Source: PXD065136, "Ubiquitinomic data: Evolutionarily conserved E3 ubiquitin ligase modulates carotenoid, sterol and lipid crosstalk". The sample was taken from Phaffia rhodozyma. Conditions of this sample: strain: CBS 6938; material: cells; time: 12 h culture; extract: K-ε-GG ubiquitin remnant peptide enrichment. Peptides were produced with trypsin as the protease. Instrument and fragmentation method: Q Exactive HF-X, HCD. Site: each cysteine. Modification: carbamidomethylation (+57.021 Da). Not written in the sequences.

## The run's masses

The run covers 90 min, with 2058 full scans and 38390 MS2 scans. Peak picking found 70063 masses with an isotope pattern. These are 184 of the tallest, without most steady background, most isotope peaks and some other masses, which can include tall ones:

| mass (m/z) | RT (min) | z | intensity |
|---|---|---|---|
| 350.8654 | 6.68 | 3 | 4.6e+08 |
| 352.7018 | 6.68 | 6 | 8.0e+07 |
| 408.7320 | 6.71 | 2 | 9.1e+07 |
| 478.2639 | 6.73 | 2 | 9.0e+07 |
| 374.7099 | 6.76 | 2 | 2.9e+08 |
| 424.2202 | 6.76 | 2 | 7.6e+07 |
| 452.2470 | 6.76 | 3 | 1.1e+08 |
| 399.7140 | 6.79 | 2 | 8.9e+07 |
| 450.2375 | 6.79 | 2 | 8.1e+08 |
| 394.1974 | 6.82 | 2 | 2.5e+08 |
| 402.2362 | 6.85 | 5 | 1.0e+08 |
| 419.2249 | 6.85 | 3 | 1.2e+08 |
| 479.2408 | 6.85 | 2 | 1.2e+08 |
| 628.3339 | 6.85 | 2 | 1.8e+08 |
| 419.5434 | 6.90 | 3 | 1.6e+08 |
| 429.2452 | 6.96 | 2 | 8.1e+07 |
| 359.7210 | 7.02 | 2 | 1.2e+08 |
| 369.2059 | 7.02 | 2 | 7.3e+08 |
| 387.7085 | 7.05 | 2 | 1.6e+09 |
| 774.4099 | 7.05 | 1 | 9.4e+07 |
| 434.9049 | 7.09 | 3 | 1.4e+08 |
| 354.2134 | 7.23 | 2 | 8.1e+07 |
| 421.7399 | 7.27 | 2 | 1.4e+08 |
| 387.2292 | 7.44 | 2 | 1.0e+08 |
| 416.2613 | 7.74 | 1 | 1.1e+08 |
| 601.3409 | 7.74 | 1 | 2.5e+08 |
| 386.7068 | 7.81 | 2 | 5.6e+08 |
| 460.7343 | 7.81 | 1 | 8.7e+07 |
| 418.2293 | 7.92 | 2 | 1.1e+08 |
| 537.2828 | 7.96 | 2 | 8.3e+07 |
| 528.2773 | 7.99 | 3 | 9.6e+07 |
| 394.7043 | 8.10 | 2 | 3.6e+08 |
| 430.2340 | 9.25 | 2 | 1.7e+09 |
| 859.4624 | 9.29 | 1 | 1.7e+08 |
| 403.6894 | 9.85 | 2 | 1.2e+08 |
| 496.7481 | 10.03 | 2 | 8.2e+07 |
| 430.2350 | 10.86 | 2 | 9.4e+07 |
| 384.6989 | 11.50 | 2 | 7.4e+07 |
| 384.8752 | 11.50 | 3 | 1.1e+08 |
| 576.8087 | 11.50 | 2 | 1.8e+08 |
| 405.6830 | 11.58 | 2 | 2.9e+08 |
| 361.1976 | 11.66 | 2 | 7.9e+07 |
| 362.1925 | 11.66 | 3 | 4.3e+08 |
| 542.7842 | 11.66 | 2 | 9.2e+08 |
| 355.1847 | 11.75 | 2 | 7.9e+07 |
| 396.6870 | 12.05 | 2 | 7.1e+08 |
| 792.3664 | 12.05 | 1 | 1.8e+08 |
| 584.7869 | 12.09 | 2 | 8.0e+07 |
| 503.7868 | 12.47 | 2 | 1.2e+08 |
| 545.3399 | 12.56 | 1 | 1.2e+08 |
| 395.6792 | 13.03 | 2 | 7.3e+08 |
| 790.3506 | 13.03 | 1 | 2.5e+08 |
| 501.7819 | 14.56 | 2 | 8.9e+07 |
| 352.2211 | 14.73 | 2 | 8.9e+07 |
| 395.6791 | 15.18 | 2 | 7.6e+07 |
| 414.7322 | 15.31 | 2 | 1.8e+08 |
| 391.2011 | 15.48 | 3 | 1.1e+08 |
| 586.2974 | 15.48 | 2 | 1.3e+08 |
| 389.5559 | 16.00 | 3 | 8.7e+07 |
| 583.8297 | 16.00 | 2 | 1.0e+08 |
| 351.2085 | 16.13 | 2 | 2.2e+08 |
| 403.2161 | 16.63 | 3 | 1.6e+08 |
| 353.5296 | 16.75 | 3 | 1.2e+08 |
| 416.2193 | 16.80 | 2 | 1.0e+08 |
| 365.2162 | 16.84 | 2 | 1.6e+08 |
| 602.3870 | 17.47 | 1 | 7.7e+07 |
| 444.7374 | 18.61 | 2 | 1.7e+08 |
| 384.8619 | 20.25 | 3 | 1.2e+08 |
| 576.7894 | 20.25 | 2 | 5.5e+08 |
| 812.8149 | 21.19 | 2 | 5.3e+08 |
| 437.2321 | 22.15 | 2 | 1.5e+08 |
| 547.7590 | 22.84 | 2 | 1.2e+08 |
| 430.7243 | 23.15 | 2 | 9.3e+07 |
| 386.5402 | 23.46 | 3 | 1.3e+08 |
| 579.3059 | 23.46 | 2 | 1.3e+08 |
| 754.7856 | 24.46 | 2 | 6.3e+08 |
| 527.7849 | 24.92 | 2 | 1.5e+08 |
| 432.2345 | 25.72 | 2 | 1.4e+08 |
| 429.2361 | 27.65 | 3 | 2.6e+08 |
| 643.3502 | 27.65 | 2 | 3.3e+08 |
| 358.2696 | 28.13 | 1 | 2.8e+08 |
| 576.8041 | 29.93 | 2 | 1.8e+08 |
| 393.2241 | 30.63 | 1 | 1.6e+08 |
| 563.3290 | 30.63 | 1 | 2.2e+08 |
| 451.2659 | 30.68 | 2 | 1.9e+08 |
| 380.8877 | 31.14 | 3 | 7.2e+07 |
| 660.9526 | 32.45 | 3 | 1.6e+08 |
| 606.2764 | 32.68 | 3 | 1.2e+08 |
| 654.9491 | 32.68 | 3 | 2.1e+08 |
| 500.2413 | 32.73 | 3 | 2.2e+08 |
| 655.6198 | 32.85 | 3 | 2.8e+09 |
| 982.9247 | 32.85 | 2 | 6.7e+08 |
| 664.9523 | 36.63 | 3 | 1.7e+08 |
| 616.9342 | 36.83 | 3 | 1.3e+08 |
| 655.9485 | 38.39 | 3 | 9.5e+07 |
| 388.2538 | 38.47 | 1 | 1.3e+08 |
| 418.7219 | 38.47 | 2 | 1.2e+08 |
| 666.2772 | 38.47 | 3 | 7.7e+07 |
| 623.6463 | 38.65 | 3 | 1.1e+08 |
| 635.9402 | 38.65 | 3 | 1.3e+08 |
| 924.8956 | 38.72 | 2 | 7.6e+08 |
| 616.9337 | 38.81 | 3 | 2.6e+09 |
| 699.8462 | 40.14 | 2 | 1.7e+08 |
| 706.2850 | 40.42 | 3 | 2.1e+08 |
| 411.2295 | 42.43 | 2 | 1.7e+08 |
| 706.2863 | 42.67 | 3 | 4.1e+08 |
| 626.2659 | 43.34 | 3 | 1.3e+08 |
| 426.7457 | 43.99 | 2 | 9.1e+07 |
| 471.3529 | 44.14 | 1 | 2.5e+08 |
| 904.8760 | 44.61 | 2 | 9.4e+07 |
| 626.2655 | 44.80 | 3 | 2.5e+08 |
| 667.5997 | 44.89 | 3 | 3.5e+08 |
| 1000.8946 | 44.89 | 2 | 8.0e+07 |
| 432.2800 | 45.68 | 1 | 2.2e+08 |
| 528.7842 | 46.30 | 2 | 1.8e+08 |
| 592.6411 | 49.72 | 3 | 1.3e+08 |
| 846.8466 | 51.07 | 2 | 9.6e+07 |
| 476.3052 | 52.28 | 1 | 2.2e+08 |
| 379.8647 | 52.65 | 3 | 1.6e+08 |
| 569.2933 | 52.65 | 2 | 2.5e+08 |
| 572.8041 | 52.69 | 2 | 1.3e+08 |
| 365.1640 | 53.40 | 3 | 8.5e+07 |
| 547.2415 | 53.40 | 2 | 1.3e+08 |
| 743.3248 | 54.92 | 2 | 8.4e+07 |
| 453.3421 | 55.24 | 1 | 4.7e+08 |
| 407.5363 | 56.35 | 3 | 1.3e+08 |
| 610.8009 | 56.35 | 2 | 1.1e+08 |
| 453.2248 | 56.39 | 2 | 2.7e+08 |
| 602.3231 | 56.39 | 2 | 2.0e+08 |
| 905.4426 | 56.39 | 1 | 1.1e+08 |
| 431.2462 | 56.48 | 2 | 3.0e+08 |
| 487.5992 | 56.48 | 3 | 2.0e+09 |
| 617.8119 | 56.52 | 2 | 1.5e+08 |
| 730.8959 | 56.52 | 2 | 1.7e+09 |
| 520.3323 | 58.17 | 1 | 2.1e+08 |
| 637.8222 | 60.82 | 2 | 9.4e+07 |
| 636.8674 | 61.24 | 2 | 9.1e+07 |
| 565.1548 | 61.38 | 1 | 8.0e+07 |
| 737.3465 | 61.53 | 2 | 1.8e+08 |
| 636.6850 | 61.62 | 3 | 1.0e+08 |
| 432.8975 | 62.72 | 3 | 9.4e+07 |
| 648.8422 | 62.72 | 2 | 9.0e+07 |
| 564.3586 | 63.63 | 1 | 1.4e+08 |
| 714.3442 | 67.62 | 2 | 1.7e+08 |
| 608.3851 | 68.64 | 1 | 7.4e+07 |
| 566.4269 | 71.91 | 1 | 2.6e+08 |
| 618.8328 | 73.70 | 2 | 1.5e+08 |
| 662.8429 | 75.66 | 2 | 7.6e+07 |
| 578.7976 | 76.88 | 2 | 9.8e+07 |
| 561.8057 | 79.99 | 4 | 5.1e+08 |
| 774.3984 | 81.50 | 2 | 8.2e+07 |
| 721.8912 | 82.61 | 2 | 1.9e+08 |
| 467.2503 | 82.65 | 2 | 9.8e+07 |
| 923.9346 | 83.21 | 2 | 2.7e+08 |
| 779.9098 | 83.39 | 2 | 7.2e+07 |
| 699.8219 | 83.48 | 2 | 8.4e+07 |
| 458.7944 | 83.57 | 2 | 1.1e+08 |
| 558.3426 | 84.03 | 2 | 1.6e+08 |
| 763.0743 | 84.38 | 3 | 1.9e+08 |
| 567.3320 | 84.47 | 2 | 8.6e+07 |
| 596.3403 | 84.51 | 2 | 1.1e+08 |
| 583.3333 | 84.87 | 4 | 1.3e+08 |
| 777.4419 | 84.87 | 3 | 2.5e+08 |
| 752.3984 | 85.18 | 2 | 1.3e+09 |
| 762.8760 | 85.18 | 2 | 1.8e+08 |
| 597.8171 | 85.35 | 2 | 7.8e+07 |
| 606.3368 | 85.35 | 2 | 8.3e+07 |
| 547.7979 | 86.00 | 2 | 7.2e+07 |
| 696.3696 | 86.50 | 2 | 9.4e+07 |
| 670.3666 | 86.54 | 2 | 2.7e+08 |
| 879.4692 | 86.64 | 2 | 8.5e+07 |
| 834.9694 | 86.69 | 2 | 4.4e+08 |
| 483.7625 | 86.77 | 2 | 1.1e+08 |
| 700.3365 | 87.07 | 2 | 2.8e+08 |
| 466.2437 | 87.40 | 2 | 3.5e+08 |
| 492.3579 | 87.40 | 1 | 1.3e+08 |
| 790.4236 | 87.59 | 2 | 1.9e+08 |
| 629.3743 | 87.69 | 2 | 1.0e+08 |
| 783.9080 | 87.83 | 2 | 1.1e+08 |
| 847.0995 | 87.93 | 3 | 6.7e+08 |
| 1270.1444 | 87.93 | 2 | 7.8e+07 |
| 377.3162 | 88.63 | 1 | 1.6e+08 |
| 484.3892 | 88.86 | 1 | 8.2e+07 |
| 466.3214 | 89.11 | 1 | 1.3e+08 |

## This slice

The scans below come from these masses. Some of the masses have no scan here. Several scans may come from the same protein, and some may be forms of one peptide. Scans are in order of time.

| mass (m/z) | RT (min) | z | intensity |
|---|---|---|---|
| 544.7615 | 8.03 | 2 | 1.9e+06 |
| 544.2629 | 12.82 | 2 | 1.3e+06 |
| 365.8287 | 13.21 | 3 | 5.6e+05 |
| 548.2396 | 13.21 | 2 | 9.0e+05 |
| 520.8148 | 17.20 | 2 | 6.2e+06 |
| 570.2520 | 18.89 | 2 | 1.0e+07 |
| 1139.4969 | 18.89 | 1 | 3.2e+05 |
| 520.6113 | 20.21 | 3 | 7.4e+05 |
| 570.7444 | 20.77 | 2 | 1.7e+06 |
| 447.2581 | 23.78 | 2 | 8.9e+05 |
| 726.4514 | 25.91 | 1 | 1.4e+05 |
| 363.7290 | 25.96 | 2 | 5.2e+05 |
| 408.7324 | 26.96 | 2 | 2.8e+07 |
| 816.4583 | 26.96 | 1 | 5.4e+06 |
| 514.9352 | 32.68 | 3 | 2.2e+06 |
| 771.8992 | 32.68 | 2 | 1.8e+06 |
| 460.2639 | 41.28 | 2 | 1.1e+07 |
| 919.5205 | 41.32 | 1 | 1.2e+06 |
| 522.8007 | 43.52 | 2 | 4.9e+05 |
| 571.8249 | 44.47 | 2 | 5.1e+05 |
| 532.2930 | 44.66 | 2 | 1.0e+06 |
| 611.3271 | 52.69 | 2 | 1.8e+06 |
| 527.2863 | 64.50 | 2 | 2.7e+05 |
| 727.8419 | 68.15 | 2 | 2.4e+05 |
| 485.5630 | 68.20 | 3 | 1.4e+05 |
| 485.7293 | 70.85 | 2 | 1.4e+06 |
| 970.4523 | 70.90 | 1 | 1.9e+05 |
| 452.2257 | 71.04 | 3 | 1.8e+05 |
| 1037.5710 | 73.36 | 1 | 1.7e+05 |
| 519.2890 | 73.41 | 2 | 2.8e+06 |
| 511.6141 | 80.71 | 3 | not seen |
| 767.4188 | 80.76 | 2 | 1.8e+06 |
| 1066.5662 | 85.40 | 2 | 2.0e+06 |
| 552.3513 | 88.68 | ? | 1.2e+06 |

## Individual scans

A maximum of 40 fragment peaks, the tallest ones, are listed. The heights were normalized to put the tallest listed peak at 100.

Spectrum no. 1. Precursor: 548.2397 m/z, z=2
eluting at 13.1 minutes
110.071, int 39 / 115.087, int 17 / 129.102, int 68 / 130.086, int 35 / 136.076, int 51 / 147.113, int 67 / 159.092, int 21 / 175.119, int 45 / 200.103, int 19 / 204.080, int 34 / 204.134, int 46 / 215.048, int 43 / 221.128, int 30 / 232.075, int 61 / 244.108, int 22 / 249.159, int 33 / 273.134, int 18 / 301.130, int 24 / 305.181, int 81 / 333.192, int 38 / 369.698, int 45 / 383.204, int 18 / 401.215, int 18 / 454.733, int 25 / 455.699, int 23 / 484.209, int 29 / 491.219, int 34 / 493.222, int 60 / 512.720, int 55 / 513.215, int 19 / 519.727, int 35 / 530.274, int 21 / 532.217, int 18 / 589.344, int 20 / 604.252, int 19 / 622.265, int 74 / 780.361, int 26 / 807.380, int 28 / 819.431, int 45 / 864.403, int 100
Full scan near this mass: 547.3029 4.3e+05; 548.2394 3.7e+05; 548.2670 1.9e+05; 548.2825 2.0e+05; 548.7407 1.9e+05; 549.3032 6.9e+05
Shortlist: {"ACK[GG]ECWK": "secure, 99%"}
Fragment assignments:
y5 864.40
y4 622.27
y1-H2O 129.10
y1 147.11
b2 232.08
y3 493.22
y6++ 512.72
y2 333.19
y1-NH3 130.09
a2 204.08
imm W 159.09
y4-H2O 604.25
internal CK[GG]E 532.22

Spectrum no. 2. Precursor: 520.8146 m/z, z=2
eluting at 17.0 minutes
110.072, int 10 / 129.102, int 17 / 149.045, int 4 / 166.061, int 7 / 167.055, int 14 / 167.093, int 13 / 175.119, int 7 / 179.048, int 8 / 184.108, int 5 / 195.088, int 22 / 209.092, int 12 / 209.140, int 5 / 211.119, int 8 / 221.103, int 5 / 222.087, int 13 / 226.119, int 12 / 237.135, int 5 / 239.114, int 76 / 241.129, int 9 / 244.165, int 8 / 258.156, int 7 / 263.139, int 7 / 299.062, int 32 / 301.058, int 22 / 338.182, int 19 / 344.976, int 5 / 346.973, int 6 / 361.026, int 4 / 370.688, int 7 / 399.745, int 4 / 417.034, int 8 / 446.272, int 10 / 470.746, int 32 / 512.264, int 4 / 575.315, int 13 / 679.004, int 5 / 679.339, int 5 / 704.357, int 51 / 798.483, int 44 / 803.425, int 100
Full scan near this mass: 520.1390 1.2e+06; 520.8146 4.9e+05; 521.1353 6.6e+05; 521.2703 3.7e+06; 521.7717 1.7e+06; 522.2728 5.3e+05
Shortlist: {"NKPAVVSVAR": "uncertain, 55%", "something else": "uncertain, 45%"}
Fragment assignments:
y8 798.48
b2-NH3 226.12
y1 175.12
y8++ 399.75
Probable second peptide in the scan: THVEELASR (2+, m/z 521.27): b2 239.11, b3 338.18, y4 446.27, y5 575.32, y6 704.36, y7 803.43

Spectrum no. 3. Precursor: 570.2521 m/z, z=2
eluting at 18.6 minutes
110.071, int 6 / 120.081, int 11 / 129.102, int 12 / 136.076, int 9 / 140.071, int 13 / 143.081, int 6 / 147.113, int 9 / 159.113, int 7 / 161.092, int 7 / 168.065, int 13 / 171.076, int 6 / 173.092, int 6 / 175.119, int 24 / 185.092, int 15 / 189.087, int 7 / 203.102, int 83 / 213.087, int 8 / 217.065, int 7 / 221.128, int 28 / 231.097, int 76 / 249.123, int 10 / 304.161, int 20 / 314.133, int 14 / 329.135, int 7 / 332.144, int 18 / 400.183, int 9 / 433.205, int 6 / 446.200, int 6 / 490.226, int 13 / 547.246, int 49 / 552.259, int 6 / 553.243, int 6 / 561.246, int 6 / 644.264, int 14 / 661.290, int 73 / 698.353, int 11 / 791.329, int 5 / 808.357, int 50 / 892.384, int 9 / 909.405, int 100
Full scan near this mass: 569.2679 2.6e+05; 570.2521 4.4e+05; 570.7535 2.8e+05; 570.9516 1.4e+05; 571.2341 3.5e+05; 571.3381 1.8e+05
Shortlist: {"TETFNGGEER": "secure, 99%"}
Fragment assignments:
y8 909.41
a2 203.10
b2 231.10
y6 661.29
y7 808.36
y5 547.25
internal TF-CO 221.13
y1 175.12
y2 304.16
b3 332.14
y6-NH3 644.26
b3-H2O 314.13
y4 490.23
imm F 120.08
internal TF 249.12
y8-NH3 892.38
b2-H2O 213.09
y3 433.21
y8-H2O++ 446.20
p-H2O++ 561.25
y7-NH3 791.33

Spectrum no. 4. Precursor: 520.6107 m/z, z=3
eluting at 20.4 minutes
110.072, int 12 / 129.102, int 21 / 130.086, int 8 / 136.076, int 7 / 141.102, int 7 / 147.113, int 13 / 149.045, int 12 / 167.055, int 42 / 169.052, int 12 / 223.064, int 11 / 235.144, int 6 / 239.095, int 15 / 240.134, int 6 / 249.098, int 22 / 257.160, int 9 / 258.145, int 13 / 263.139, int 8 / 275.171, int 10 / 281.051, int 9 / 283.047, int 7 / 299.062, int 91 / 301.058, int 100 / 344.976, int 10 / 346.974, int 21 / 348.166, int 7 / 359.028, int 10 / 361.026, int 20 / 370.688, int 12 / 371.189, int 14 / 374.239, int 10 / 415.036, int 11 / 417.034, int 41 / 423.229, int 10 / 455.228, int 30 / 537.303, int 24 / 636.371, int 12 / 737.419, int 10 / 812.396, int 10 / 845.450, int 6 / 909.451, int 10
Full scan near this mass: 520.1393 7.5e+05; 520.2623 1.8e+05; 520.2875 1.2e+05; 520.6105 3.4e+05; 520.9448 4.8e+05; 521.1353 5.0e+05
Shortlist: {"QHVTDK[GG]TVYVQK": "secure, 99%"}
Fragment assignments:
y4 537.30
b2-NH3 249.10
y1-H2O 129.10
y2-NH3 258.15
y1 147.11
y5 636.37
imm H 110.07
y3 374.24
y2 275.17
y6 737.42
y2-H2O 257.16
y1-NH3 130.09
imm Y 136.08
b3-NH3 348.17

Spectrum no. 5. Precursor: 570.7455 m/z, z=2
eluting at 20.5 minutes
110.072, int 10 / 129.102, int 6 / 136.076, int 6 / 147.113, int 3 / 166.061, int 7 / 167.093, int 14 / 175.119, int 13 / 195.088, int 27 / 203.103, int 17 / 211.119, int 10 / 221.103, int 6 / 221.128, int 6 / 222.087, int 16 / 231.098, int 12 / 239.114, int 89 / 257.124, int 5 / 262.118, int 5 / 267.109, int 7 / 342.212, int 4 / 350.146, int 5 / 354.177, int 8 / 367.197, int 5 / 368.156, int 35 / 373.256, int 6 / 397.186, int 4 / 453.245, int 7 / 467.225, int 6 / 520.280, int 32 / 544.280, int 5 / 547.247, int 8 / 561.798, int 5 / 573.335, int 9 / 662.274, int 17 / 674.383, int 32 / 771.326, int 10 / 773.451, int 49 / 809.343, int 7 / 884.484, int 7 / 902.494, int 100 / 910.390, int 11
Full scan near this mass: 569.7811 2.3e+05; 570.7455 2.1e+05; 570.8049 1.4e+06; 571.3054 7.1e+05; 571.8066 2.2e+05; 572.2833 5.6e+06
Relative to scan 3, the neutral mass is about 0.99 Da heavier. Shared peaks include scan 3's b2, y1 and y5. Moved by the same mass: scan 3's y6 to 662.27, y7 to 809.34, y8 to 910.39.
Shortlist: {"TETFN[Deamidated]GGEER": "probable, 85%", "something else": "outside chance, 15%"}
Fragment assignments:
a2 203.10
y6 662.27
y1 175.12
b2 231.10
y8 910.39
y5 547.25
y7 809.34

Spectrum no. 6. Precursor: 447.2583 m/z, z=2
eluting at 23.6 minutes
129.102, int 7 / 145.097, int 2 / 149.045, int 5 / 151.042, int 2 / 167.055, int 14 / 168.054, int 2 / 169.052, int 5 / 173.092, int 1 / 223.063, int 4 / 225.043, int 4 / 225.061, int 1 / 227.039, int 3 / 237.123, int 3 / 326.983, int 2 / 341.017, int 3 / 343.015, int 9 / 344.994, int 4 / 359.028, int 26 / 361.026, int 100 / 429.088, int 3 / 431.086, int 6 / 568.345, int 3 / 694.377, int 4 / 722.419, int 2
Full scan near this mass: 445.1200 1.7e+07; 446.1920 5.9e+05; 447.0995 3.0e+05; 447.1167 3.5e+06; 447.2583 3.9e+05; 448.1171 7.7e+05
Shortlist: {"AKFELASK": "uncertain, 60%", "something else": "uncertain, 40%"}
Fragment assignments:
y1-H2O 129.10
y6 694.38

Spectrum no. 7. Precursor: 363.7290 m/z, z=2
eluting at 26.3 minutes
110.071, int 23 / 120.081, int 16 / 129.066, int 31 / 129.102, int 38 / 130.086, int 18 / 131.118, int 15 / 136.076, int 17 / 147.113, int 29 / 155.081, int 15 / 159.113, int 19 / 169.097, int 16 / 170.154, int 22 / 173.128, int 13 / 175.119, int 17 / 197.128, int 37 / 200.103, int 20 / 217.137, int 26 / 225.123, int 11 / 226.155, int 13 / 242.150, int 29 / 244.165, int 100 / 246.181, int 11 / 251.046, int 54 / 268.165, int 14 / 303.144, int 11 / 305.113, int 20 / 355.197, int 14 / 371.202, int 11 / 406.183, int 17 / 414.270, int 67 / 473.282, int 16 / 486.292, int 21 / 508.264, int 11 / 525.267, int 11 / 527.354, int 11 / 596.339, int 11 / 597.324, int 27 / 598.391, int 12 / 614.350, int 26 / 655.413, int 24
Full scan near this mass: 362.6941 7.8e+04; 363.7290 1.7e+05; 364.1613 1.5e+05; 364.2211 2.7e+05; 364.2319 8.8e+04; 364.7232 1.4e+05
Shortlist: {"AGALPAVK": "secure, 99%"}
Fragment assignments:
y4 414.27
y1-H2O 129.10
b2 129.07
y1 147.11
internal GAL 242.15
y7 655.41
b3 200.10
y1-NH3 130.09
internal PAV 268.17
y6 598.39
y2 246.18
y5 527.35

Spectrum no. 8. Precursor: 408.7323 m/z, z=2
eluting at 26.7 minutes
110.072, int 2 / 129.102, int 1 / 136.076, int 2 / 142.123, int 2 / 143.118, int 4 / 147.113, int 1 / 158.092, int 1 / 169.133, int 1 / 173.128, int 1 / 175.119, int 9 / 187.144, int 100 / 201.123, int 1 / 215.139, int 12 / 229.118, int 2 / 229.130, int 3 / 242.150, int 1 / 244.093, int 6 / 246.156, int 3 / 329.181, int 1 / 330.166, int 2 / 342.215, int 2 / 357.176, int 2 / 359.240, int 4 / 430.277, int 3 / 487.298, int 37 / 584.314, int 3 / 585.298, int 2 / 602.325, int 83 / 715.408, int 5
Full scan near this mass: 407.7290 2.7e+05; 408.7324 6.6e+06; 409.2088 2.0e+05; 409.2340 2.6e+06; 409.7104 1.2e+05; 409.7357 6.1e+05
Shortlist: {"TLDGAIAR": "secure, 99%"}
Fragment assignments:
a2 187.14
y6 602.33
y5 487.30
b2 215.14
y1 175.12
internal DGA 244.09
y7 715.41
y3 359.24
y2-NH3 229.13
y6-H2O 584.31
y2 246.16
y4 430.28
internal LDGA 357.18
y6-NH3 585.30
y3-NH3 342.22
b3 330.17
internal LD 229.12
internal LD-CO 201.12
y1-NH3 158.09
internal GAI 242.15

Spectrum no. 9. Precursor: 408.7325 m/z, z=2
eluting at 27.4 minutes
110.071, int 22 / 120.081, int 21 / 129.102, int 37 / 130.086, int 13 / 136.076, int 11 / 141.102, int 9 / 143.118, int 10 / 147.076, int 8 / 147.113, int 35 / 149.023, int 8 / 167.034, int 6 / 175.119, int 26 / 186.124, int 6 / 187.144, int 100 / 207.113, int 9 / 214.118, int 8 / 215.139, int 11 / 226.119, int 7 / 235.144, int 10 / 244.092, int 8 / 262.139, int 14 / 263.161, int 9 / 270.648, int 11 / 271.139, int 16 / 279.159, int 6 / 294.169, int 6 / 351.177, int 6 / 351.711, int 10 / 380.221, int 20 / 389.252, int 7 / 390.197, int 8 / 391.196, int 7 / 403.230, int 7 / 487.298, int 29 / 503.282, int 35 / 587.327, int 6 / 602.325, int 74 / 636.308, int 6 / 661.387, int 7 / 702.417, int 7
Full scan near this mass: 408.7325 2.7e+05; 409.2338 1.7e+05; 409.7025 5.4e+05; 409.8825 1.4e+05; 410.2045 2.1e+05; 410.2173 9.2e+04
The same precursor as scan 8. Recurring here: that scan's b2, y1, y5 and y6.
Shortlist: {"TLDGAIAR": "probable, 90%"}
Fragment assignments:
a2 187.14
y6 602.33
y5 487.30
y1 175.12
b2 215.14
internal DGA 244.09

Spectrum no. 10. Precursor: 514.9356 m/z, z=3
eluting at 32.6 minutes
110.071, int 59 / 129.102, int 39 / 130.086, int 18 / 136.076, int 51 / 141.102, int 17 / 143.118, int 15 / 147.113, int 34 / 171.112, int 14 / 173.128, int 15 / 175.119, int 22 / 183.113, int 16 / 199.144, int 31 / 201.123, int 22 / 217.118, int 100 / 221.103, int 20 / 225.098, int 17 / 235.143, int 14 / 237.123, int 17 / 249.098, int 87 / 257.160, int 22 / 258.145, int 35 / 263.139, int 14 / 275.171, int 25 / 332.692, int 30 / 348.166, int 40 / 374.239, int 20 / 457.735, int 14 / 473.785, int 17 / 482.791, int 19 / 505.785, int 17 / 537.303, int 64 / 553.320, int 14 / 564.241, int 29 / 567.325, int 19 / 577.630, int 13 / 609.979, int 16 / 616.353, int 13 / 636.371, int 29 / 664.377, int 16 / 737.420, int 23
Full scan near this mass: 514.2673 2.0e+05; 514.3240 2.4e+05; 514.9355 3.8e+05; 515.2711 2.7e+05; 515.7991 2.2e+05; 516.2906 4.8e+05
Compared with scan 4, this peptide measures about 17.03 Da lighter. Recurring here: that scan's y1, y2, y3, y4, y5 and y6.
Shortlist: {"[Gln->pyro-Glu]-QHVTDK[GG]TVYVQK": "secure, 99%"}
Fragment assignments:
b2 249.10
y4 537.30
imm H 110.07
imm Y 136.08
b3 348.17
y1-H2O 129.10
y2-NH3 258.15
y1 147.11
y5 636.37
b5 564.24
y2 275.17
y6 737.42
y2-H2O 257.16
internal VT 201.12
a2 221.10
y3 374.24
y1-NH3 130.09
internal VT-H2O 183.11
internal VT-CO 173.13
internal VY-CO 235.14
internal VY 263.14

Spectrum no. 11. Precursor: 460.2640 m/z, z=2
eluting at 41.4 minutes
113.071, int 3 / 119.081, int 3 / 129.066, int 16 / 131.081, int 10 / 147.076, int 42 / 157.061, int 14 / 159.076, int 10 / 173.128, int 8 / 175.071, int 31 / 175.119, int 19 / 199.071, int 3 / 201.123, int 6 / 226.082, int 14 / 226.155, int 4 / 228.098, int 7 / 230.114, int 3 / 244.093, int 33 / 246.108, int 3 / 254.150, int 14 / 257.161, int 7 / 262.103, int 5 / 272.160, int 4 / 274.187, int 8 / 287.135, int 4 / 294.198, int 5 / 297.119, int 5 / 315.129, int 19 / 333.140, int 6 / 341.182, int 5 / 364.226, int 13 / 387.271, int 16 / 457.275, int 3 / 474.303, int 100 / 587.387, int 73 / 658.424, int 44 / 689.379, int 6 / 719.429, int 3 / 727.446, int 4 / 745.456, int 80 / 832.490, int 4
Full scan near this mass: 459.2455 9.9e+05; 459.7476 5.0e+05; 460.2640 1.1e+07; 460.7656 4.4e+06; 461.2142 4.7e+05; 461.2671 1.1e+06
Shortlist: {"SSSALSIVR": "secure, 99%"}
Fragment assignments:
y4 474.30
y7 745.46
y5 587.39
y6 658.42
a2 147.08
b3-H2O 244.09
b2 175.07
b4-H2O 315.13
y1 175.12
y3 387.27
b2-H2O 157.06
internal SAL-H2O 254.15
y7-H2O++ 364.23
internal SA-CO 131.08
internal SA 159.08
y2 274.19
internal LS-CO 173.13
y2-NH3 257.16
internal SSA-H2O 228.10
b4 333.14
internal LS 201.12
b3 262.10
y5++ 294.20
y8 832.49
internal SAL 272.16
y7-H2O 727.45
y4-NH3 457.28
internal SSA 246.11

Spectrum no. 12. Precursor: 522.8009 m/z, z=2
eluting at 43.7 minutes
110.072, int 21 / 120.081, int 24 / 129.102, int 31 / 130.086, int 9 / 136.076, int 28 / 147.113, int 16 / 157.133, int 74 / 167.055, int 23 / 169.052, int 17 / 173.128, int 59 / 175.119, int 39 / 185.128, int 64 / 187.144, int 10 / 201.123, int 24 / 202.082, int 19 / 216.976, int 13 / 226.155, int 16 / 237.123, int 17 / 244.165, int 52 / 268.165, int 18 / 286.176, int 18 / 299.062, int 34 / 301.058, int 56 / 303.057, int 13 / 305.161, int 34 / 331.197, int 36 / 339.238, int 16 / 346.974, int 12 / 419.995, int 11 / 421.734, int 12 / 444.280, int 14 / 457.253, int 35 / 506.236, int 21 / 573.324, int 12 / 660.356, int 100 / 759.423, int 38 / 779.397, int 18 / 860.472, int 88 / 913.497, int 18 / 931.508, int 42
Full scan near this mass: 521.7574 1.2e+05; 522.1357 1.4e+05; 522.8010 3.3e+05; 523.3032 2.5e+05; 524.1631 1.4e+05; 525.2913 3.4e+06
Shortlist: {"IATVSELSPK": "secure, 99%"}
Fragment assignments:
y6 660.36
y8 860.47
a2 157.13
b2 185.13
internal TV-CO 173.13
y2 244.17
y9 931.51
y7 759.42
y3 331.20
y9-H2O++ 457.25
y1-H2O 129.10
internal TV 201.12
b3-H2O 268.17
y9-H2O 913.50
b3 286.18
y1 147.11
y2-H2O 226.16
y4 444.28
y8-H2O++ 421.73
y5 573.32
y1-NH3 130.09

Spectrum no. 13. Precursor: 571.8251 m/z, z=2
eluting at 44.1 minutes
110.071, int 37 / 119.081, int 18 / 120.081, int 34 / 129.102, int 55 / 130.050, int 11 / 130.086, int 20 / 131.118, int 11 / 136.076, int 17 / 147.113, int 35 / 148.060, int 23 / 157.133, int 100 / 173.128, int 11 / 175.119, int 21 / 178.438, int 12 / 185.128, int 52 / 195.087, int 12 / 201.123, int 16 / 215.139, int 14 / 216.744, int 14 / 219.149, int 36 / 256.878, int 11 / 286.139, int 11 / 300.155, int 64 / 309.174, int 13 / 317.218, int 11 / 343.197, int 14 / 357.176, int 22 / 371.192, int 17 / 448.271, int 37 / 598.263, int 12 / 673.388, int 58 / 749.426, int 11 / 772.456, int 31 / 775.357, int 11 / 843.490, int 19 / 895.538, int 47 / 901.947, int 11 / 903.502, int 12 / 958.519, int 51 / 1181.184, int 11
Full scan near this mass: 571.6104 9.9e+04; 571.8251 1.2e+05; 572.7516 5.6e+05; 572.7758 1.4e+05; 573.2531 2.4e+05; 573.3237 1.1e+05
Shortlist: {"ALDAVTPASVAK": "secure, 99%"}
Fragment assignments:
a2 157.13
b3 300.16
y7 673.39
y1-H2O 129.10
b2 185.13
y10 958.52
y1 147.11
y8 772.46
internal TPAS 357.18
y1-NH3 130.09
y9 843.49
b4 371.19
y2-NH3 201.12
a4 343.20
y3 317.22
internal DAV 286.14

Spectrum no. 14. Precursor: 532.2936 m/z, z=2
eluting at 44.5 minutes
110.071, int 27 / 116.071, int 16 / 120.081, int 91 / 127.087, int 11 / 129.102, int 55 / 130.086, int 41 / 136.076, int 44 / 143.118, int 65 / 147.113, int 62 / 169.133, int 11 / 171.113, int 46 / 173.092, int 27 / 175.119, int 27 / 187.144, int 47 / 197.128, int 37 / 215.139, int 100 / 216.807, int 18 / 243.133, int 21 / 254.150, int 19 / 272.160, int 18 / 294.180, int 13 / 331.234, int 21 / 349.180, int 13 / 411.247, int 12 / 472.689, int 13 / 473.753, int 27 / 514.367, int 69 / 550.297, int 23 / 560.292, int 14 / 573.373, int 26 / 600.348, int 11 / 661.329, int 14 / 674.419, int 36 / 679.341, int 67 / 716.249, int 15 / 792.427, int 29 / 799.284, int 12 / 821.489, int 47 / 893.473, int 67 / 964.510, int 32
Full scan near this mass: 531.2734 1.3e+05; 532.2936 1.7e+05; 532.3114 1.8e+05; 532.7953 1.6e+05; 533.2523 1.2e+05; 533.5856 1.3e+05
Shortlist: {"VATLEQQFK": "secure, 99%"}
Fragment assignments:
internal TL 215.14
imm F 120.08
y5 679.34
y7 893.47
a2 143.12
y1 147.11
y1-H2O 129.10
internal TL-CO 187.14
b2 171.11
y1-NH3 130.09
internal TL-H2O 197.13
y8 964.51
y6 792.43
internal AT 173.09
y8-H2O++ 473.75
y4 550.30
internal LE 243.13
b3-H2O 254.15
b3 272.16
y5-H2O 661.33
y2 294.18

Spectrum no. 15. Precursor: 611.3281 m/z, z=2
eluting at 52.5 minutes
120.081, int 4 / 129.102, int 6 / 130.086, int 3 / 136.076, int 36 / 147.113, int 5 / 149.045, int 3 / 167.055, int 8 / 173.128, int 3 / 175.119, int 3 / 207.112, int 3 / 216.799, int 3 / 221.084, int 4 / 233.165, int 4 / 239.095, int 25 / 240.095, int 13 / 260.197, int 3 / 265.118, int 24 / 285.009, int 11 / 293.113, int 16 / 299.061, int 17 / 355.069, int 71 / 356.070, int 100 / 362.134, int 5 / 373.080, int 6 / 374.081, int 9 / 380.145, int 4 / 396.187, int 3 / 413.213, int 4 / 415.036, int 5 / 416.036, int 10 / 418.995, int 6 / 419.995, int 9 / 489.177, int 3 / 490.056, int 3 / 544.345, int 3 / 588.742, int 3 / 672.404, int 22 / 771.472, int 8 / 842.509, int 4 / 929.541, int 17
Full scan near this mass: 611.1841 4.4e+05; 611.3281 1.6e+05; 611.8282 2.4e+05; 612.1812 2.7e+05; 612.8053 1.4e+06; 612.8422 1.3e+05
Shortlist: {"YESAVGAANVLK": "secure, 99%"}
Fragment assignments:
imm Y 136.08
a2 265.12
y7 672.40
y10 929.54
b2 293.11
y8 771.47
y1-H2O 129.10
y1 147.11
b3-H2O 362.13
b3 380.15
y9 842.51
y2 260.20
y5 544.35
y1-NH3 130.09

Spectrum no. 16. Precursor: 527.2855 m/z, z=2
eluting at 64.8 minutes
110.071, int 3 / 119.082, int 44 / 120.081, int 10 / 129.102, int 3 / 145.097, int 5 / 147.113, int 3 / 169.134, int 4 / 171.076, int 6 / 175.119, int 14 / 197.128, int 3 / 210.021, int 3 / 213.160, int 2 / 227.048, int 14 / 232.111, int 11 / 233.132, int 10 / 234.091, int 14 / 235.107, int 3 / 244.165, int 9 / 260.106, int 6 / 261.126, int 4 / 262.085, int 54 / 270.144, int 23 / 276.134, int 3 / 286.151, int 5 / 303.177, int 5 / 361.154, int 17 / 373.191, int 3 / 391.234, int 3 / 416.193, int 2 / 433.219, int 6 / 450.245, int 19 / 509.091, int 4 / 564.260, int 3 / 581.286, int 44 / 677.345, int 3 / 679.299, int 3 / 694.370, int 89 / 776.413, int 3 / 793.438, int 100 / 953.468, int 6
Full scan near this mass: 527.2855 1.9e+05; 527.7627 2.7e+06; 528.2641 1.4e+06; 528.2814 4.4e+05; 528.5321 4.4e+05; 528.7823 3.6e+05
Shortlist: {"M[Oxidation]LSTTLFPK": "probable, 95%"}
Fragment assignments:
y7 793.44
imm F 120.08
a2 233.13
y2 244.17
b2 261.13
y1 147.11
y3 391.23
y7-NH3 776.41
y1-H2O 129.10
b2-CH4SO 197.13
Probable second peptide in the scan: TCVLMFQR (2+, m/z 527.76): y1 175.12, b2 262.09, y2 303.18, b3 361.15, y3 450.25, y4 581.29, y5 694.37, y7 953.47

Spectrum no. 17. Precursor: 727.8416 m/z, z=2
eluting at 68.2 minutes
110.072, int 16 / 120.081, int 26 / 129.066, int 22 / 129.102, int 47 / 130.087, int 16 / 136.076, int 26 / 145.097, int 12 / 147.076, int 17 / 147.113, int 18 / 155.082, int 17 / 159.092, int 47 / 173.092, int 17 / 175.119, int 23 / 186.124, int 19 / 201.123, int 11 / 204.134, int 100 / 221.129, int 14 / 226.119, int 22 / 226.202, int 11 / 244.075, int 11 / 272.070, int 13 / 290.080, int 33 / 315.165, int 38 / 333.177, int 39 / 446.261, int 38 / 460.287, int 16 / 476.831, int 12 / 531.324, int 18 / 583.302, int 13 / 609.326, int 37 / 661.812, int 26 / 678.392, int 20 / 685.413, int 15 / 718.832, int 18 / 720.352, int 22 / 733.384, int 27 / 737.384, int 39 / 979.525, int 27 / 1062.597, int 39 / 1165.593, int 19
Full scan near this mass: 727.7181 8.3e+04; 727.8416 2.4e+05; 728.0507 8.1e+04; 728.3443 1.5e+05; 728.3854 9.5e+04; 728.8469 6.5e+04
Shortlist: {"ECWK[GG]QYLEGK": "secure, 99%"}
Fragment assignments:
y2 204.13
imm W 159.09
y1-H2O 129.10
y3 333.18
y6 737.38
y3-H2O 315.17
y4 446.26
y5 609.33
b2 290.08
y7 979.53
imm Y 136.08
y6-NH3 720.35
y2-H2O 186.12
y8 1165.59
p-H2O++ 718.83
y1 147.11
y1-NH3 130.09
y8++ 583.30
b2-H2O 272.07

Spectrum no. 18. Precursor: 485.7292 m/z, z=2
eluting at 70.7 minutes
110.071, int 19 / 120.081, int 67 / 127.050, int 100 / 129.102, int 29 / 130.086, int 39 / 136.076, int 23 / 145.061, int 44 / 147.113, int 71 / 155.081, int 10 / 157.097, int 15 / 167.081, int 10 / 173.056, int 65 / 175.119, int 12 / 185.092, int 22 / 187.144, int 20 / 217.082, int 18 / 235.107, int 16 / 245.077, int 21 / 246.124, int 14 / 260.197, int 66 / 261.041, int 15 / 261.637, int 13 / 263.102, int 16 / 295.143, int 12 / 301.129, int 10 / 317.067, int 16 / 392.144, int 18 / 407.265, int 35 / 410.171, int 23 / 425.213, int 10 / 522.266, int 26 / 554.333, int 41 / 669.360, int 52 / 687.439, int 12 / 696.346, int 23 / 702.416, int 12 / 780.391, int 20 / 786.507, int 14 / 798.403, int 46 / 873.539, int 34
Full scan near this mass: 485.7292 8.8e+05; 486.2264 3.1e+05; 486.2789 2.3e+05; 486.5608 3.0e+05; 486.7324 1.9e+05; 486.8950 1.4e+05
Shortlist: {"GDEDFFLK": "secure, 99%"}
Fragment assignments:
y1 147.11
imm F 120.08
y2 260.20
b2 173.06
y5 669.36
y6 798.40
a2 145.06
y4 554.33
y1-NH3 130.09
y3 407.27
y1-H2O 129.10
internal DFF 410.17
internal DE 245.08
y6-H2O 780.39
internal EDF 392.14
internal DE-CO 217.08
internal DF 263.10
internal DF-CO 235.11
internal FF 295.14

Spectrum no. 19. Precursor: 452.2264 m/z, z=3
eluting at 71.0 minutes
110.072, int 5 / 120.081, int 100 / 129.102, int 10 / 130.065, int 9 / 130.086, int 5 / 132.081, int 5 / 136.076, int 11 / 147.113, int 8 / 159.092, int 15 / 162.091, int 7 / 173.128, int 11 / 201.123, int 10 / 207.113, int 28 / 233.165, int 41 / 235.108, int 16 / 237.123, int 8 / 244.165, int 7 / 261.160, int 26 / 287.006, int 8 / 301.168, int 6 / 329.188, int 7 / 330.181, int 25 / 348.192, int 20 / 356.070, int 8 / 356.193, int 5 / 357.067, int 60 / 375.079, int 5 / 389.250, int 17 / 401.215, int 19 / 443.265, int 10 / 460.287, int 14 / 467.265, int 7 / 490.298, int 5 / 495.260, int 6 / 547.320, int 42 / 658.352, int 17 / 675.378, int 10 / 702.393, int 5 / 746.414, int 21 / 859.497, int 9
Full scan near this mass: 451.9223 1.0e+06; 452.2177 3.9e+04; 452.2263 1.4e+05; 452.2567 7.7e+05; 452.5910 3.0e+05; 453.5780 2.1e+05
Shortlist: {"WTYAMAYHLAK": "uncertain, 60%", "something else": "uncertain, 40%"}
Fragment assignments:
imm W 159.09
imm Y 136.08
y1-H2O 129.10
y2-NH3 201.12
y1 147.11
y1-NH3 130.09
y6 702.39
imm H 110.07

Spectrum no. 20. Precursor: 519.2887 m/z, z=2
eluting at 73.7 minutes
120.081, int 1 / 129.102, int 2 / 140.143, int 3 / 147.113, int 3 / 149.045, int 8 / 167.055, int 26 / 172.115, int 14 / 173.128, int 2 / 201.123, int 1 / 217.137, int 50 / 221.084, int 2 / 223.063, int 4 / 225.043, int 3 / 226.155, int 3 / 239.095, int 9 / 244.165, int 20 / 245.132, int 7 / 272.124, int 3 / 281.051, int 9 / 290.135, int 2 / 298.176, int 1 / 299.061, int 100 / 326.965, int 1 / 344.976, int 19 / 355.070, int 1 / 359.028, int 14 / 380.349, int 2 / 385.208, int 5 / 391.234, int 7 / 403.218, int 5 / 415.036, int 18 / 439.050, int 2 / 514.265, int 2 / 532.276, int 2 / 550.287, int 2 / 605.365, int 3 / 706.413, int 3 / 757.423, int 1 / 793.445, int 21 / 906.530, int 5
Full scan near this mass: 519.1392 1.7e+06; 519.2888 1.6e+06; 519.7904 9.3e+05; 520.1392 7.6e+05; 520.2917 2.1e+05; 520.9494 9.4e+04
Relative to scan 16, the neutral mass is about 15.99 Da lighter. Recurring here: that scan's y1, y2, y3 and y7. Moved by the same mass: scan 16's b2 to 245.13.
Shortlist: {"MLSTTLFPK": "secure, 99%"}
Fragment assignments:
a2 217.14
y7 793.45
y2 244.17
b2 245.13
y3 391.23
internal LSTT 403.22
y8 906.53
y2-H2O 226.16
internal STT-H2O 272.12
y6 706.41
y1 147.11
y5 605.37
internal STT 290.14
y1-H2O 129.10
imm F 120.08

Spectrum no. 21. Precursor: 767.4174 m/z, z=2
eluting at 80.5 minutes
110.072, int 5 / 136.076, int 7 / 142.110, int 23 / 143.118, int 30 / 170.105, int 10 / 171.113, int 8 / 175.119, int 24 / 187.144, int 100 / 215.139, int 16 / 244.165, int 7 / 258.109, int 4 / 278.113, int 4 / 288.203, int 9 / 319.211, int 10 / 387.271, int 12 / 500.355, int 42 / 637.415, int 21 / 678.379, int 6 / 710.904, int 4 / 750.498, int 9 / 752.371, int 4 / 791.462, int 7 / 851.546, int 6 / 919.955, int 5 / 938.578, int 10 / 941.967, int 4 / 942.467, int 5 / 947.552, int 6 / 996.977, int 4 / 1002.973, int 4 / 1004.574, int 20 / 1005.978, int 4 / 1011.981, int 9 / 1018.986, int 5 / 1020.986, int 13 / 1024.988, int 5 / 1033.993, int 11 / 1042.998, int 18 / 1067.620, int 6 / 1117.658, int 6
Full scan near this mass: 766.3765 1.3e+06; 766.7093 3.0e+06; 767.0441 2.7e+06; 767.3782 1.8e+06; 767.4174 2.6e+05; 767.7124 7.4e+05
Shortlist: {"GTEQLGGVLSTTLTR selected as M+1": "probable, 90%"}
Fragment assignments:
y1 175.12
y10 1004.57
y7 791.46
y11 1117.66
y9 947.55
y6 678.38

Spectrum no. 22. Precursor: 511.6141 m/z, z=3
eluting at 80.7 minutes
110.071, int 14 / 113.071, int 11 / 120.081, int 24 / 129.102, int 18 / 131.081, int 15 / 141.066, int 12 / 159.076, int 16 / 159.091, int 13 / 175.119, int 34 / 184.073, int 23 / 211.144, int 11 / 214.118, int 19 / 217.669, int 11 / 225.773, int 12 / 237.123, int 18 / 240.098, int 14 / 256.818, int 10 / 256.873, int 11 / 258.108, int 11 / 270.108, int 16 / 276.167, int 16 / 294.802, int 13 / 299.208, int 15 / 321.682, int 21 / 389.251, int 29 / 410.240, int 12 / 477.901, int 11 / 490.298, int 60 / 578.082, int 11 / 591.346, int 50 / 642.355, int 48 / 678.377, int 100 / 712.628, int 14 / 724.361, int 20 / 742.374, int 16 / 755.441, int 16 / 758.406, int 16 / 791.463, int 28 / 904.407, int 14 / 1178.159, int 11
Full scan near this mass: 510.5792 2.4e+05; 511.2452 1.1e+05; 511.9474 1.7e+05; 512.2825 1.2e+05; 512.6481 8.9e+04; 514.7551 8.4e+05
Shortlist: {"GTEQLGGVLSTTLTR": "secure, 99%"}
Fragment assignments:
y6 678.38
y4 490.30
y5 591.35
y1 175.12
y3 389.25
y7 791.46
b8-H2O 724.36
internal GGV 214.12
b8 742.37
y2 276.17
b3-H2O 270.11
b2 159.08
a2 131.08
internal EQ-H2O 240.10
b2-H2O 141.07
internal EQ 258.11

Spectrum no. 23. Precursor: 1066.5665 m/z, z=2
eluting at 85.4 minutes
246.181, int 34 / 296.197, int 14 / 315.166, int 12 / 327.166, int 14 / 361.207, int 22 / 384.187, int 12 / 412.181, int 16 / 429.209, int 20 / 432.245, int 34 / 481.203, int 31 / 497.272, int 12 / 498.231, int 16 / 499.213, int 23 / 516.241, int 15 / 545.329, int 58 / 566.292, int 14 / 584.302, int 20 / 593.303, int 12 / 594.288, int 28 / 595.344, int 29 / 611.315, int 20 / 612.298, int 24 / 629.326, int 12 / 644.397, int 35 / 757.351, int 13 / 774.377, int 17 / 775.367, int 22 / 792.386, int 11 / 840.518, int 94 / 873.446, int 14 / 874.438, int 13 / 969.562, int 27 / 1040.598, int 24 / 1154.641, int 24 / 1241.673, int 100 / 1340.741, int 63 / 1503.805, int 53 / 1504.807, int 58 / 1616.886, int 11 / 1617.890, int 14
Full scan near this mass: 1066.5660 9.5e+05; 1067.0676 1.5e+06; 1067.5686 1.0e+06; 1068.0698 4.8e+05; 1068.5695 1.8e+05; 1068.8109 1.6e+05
Shortlist: {"SGLGNSLYVSNAEPVVLADVK": "secure, 99%"}
Fragment assignments:
y12 1241.67
y8 840.52
y13 1340.74
y5 545.33
y14 isotope 1504.81
y14 1503.81
y6 644.40
y2 246.18
y4 432.25
internal PVVLAD 595.34
y9 969.56
y10 1040.60
y11 1154.64
b7-NH3 612.30
b6-NH3 499.21
y3 361.21
b8-NH3 775.37
b5 429.21
b7-H2O 611.32
b8-H2O 774.38
b5-NH3 412.18
b6-H2O 498.23
b6 516.24
internal PVV 296.20
b9-H2O 873.45
y15 isotope 1617.89
b9-NH3 874.44
b4 315.17
b7 629.33
y15 1616.89
b8 792.39

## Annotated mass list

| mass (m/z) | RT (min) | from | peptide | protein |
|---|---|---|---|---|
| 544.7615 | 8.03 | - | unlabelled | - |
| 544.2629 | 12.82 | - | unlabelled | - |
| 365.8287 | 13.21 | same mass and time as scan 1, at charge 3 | ACK[GG]ECWK | RBR-type E3 ubiquitin transferase (A0A0F7SPN5) |
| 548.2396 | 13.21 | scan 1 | ACK[GG]ECWK | RBR-type E3 ubiquitin transferase (A0A0F7SPN5) |
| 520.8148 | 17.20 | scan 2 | NKPAVVSVAR (uncertain) | Cytochrome b-c1 complex subunit 2, mitochondrial (A0A0F7SJD9), if the peptide is right |
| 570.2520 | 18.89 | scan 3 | TETFNGGEER | Cytochrome b-c1 complex subunit 2, mitochondrial (A0A0F7SJD9) |
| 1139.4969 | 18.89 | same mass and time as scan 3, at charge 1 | TETFNGGEER | Cytochrome b-c1 complex subunit 2, mitochondrial (A0A0F7SJD9) |
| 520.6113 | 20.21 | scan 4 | QHVTDK[GG]TVYVQK | RBR-type E3 ubiquitin transferase (A0A0F7SPN5) |
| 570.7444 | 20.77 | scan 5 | TETFN[Deamidated]GGEER | Cytochrome b-c1 complex subunit 2, mitochondrial (A0A0F7SJD9) |
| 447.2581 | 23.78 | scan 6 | AKFELASK (uncertain) | Cytochrome b-c1 complex subunit 2, mitochondrial (A0A0F7SJD9), if the peptide is right |
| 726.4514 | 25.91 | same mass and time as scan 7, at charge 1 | AGALPAVK | Cytochrome b-c1 complex subunit 2, mitochondrial (A0A0F7SJD9) |
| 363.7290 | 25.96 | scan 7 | AGALPAVK | Cytochrome b-c1 complex subunit 2, mitochondrial (A0A0F7SJD9) |
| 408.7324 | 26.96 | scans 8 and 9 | TLDGAIAR | Cytochrome b-c1 complex subunit 2, mitochondrial (A0A0F7SJD9) |
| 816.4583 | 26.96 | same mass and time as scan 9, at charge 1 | TLDGAIAR | Cytochrome b-c1 complex subunit 2, mitochondrial (A0A0F7SJD9) |
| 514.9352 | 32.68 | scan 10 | [Gln->pyro-Glu]-QHVTDK[GG]TVYVQK | RBR-type E3 ubiquitin transferase (A0A0F7SPN5) |
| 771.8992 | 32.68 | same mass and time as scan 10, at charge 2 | [Gln->pyro-Glu]-QHVTDK[GG]TVYVQK | RBR-type E3 ubiquitin transferase (A0A0F7SPN5) |
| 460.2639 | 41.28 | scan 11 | SSSALSIVR | Cytochrome b-c1 complex subunit 2, mitochondrial (A0A0F7SJD9) |
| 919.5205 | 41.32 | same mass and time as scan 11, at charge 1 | SSSALSIVR | Cytochrome b-c1 complex subunit 2, mitochondrial (A0A0F7SJD9) |
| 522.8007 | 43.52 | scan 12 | IATVSELSPK | Cytochrome b-c1 complex subunit 2, mitochondrial (A0A0F7SJD9) |
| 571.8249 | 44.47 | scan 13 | ALDAVTPASVAK | Cytochrome b-c1 complex subunit 2, mitochondrial (A0A0F7SJD9) |
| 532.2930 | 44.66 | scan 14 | VATLEQQFK | Cytochrome b-c1 complex subunit 2, mitochondrial (A0A0F7SJD9) |
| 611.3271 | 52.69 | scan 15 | YESAVGAANVLK | Cytochrome b-c1 complex subunit 2, mitochondrial (A0A0F7SJD9) |
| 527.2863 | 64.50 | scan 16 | M[Oxidation]LSTTLFPK | Cytochrome b-c1 complex subunit 2, mitochondrial (A0A0F7SJD9) |
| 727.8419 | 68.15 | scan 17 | ECWK[GG]QYLEGK | RBR-type E3 ubiquitin transferase (A0A0F7SPN5) |
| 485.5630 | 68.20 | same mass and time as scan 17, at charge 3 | ECWK[GG]QYLEGK | RBR-type E3 ubiquitin transferase (A0A0F7SPN5) |
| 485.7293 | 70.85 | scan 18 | GDEDFFLK | Cytochrome b-c1 complex subunit 2, mitochondrial (A0A0F7SJD9) |
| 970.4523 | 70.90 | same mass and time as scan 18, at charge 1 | GDEDFFLK | Cytochrome b-c1 complex subunit 2, mitochondrial (A0A0F7SJD9) |
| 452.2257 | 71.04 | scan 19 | WTYAMAYHLAK (uncertain) | RBR-type E3 ubiquitin transferase (A0A0F7SPN5), if the peptide is right |
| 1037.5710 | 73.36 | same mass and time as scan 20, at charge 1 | MLSTTLFPK | Cytochrome b-c1 complex subunit 2, mitochondrial (A0A0F7SJD9) |
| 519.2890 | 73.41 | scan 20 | MLSTTLFPK | Cytochrome b-c1 complex subunit 2, mitochondrial (A0A0F7SJD9) |
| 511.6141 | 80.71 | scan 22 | GTEQLGGVLSTTLTR | Cytochrome b-c1 complex subunit 2, mitochondrial (A0A0F7SJD9) |
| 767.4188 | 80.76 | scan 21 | GTEQLGGVLSTTLTR selected as M+1 | Cytochrome b-c1 complex subunit 2, mitochondrial (A0A0F7SJD9) |
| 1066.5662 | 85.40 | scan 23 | SGLGNSLYVSNAEPVVLADVK | Cytochrome b-c1 complex subunit 2, mitochondrial (A0A0F7SJD9) |
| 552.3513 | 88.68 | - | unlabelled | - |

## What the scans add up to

- Scans 1, 4, 10 and 17: 3 peptides of RBR-type E3 ubiquitin transferase (A0A0F7SPN5, Phaffia rhodozyma). These scans cover residues 218-230 and 540-551 of its 2153 residues. Scan 19 may belong here too.
- Scans 3, 5, 7, 8, 9, 11, 12, 13, 14, 15, 16, 18, 20, 21, 22 and 23: 12 peptides of Cytochrome b-c1 complex subunit 2, mitochondrial (A0A0F7SJD9, Phaffia rhodozyma). These scans cover residues 21-30, 55-66, 75-98, 110-126, 166-186, 234-251, 362-369 and 397-417 of its 446 residues. Scans 2 and 6 may belong here too.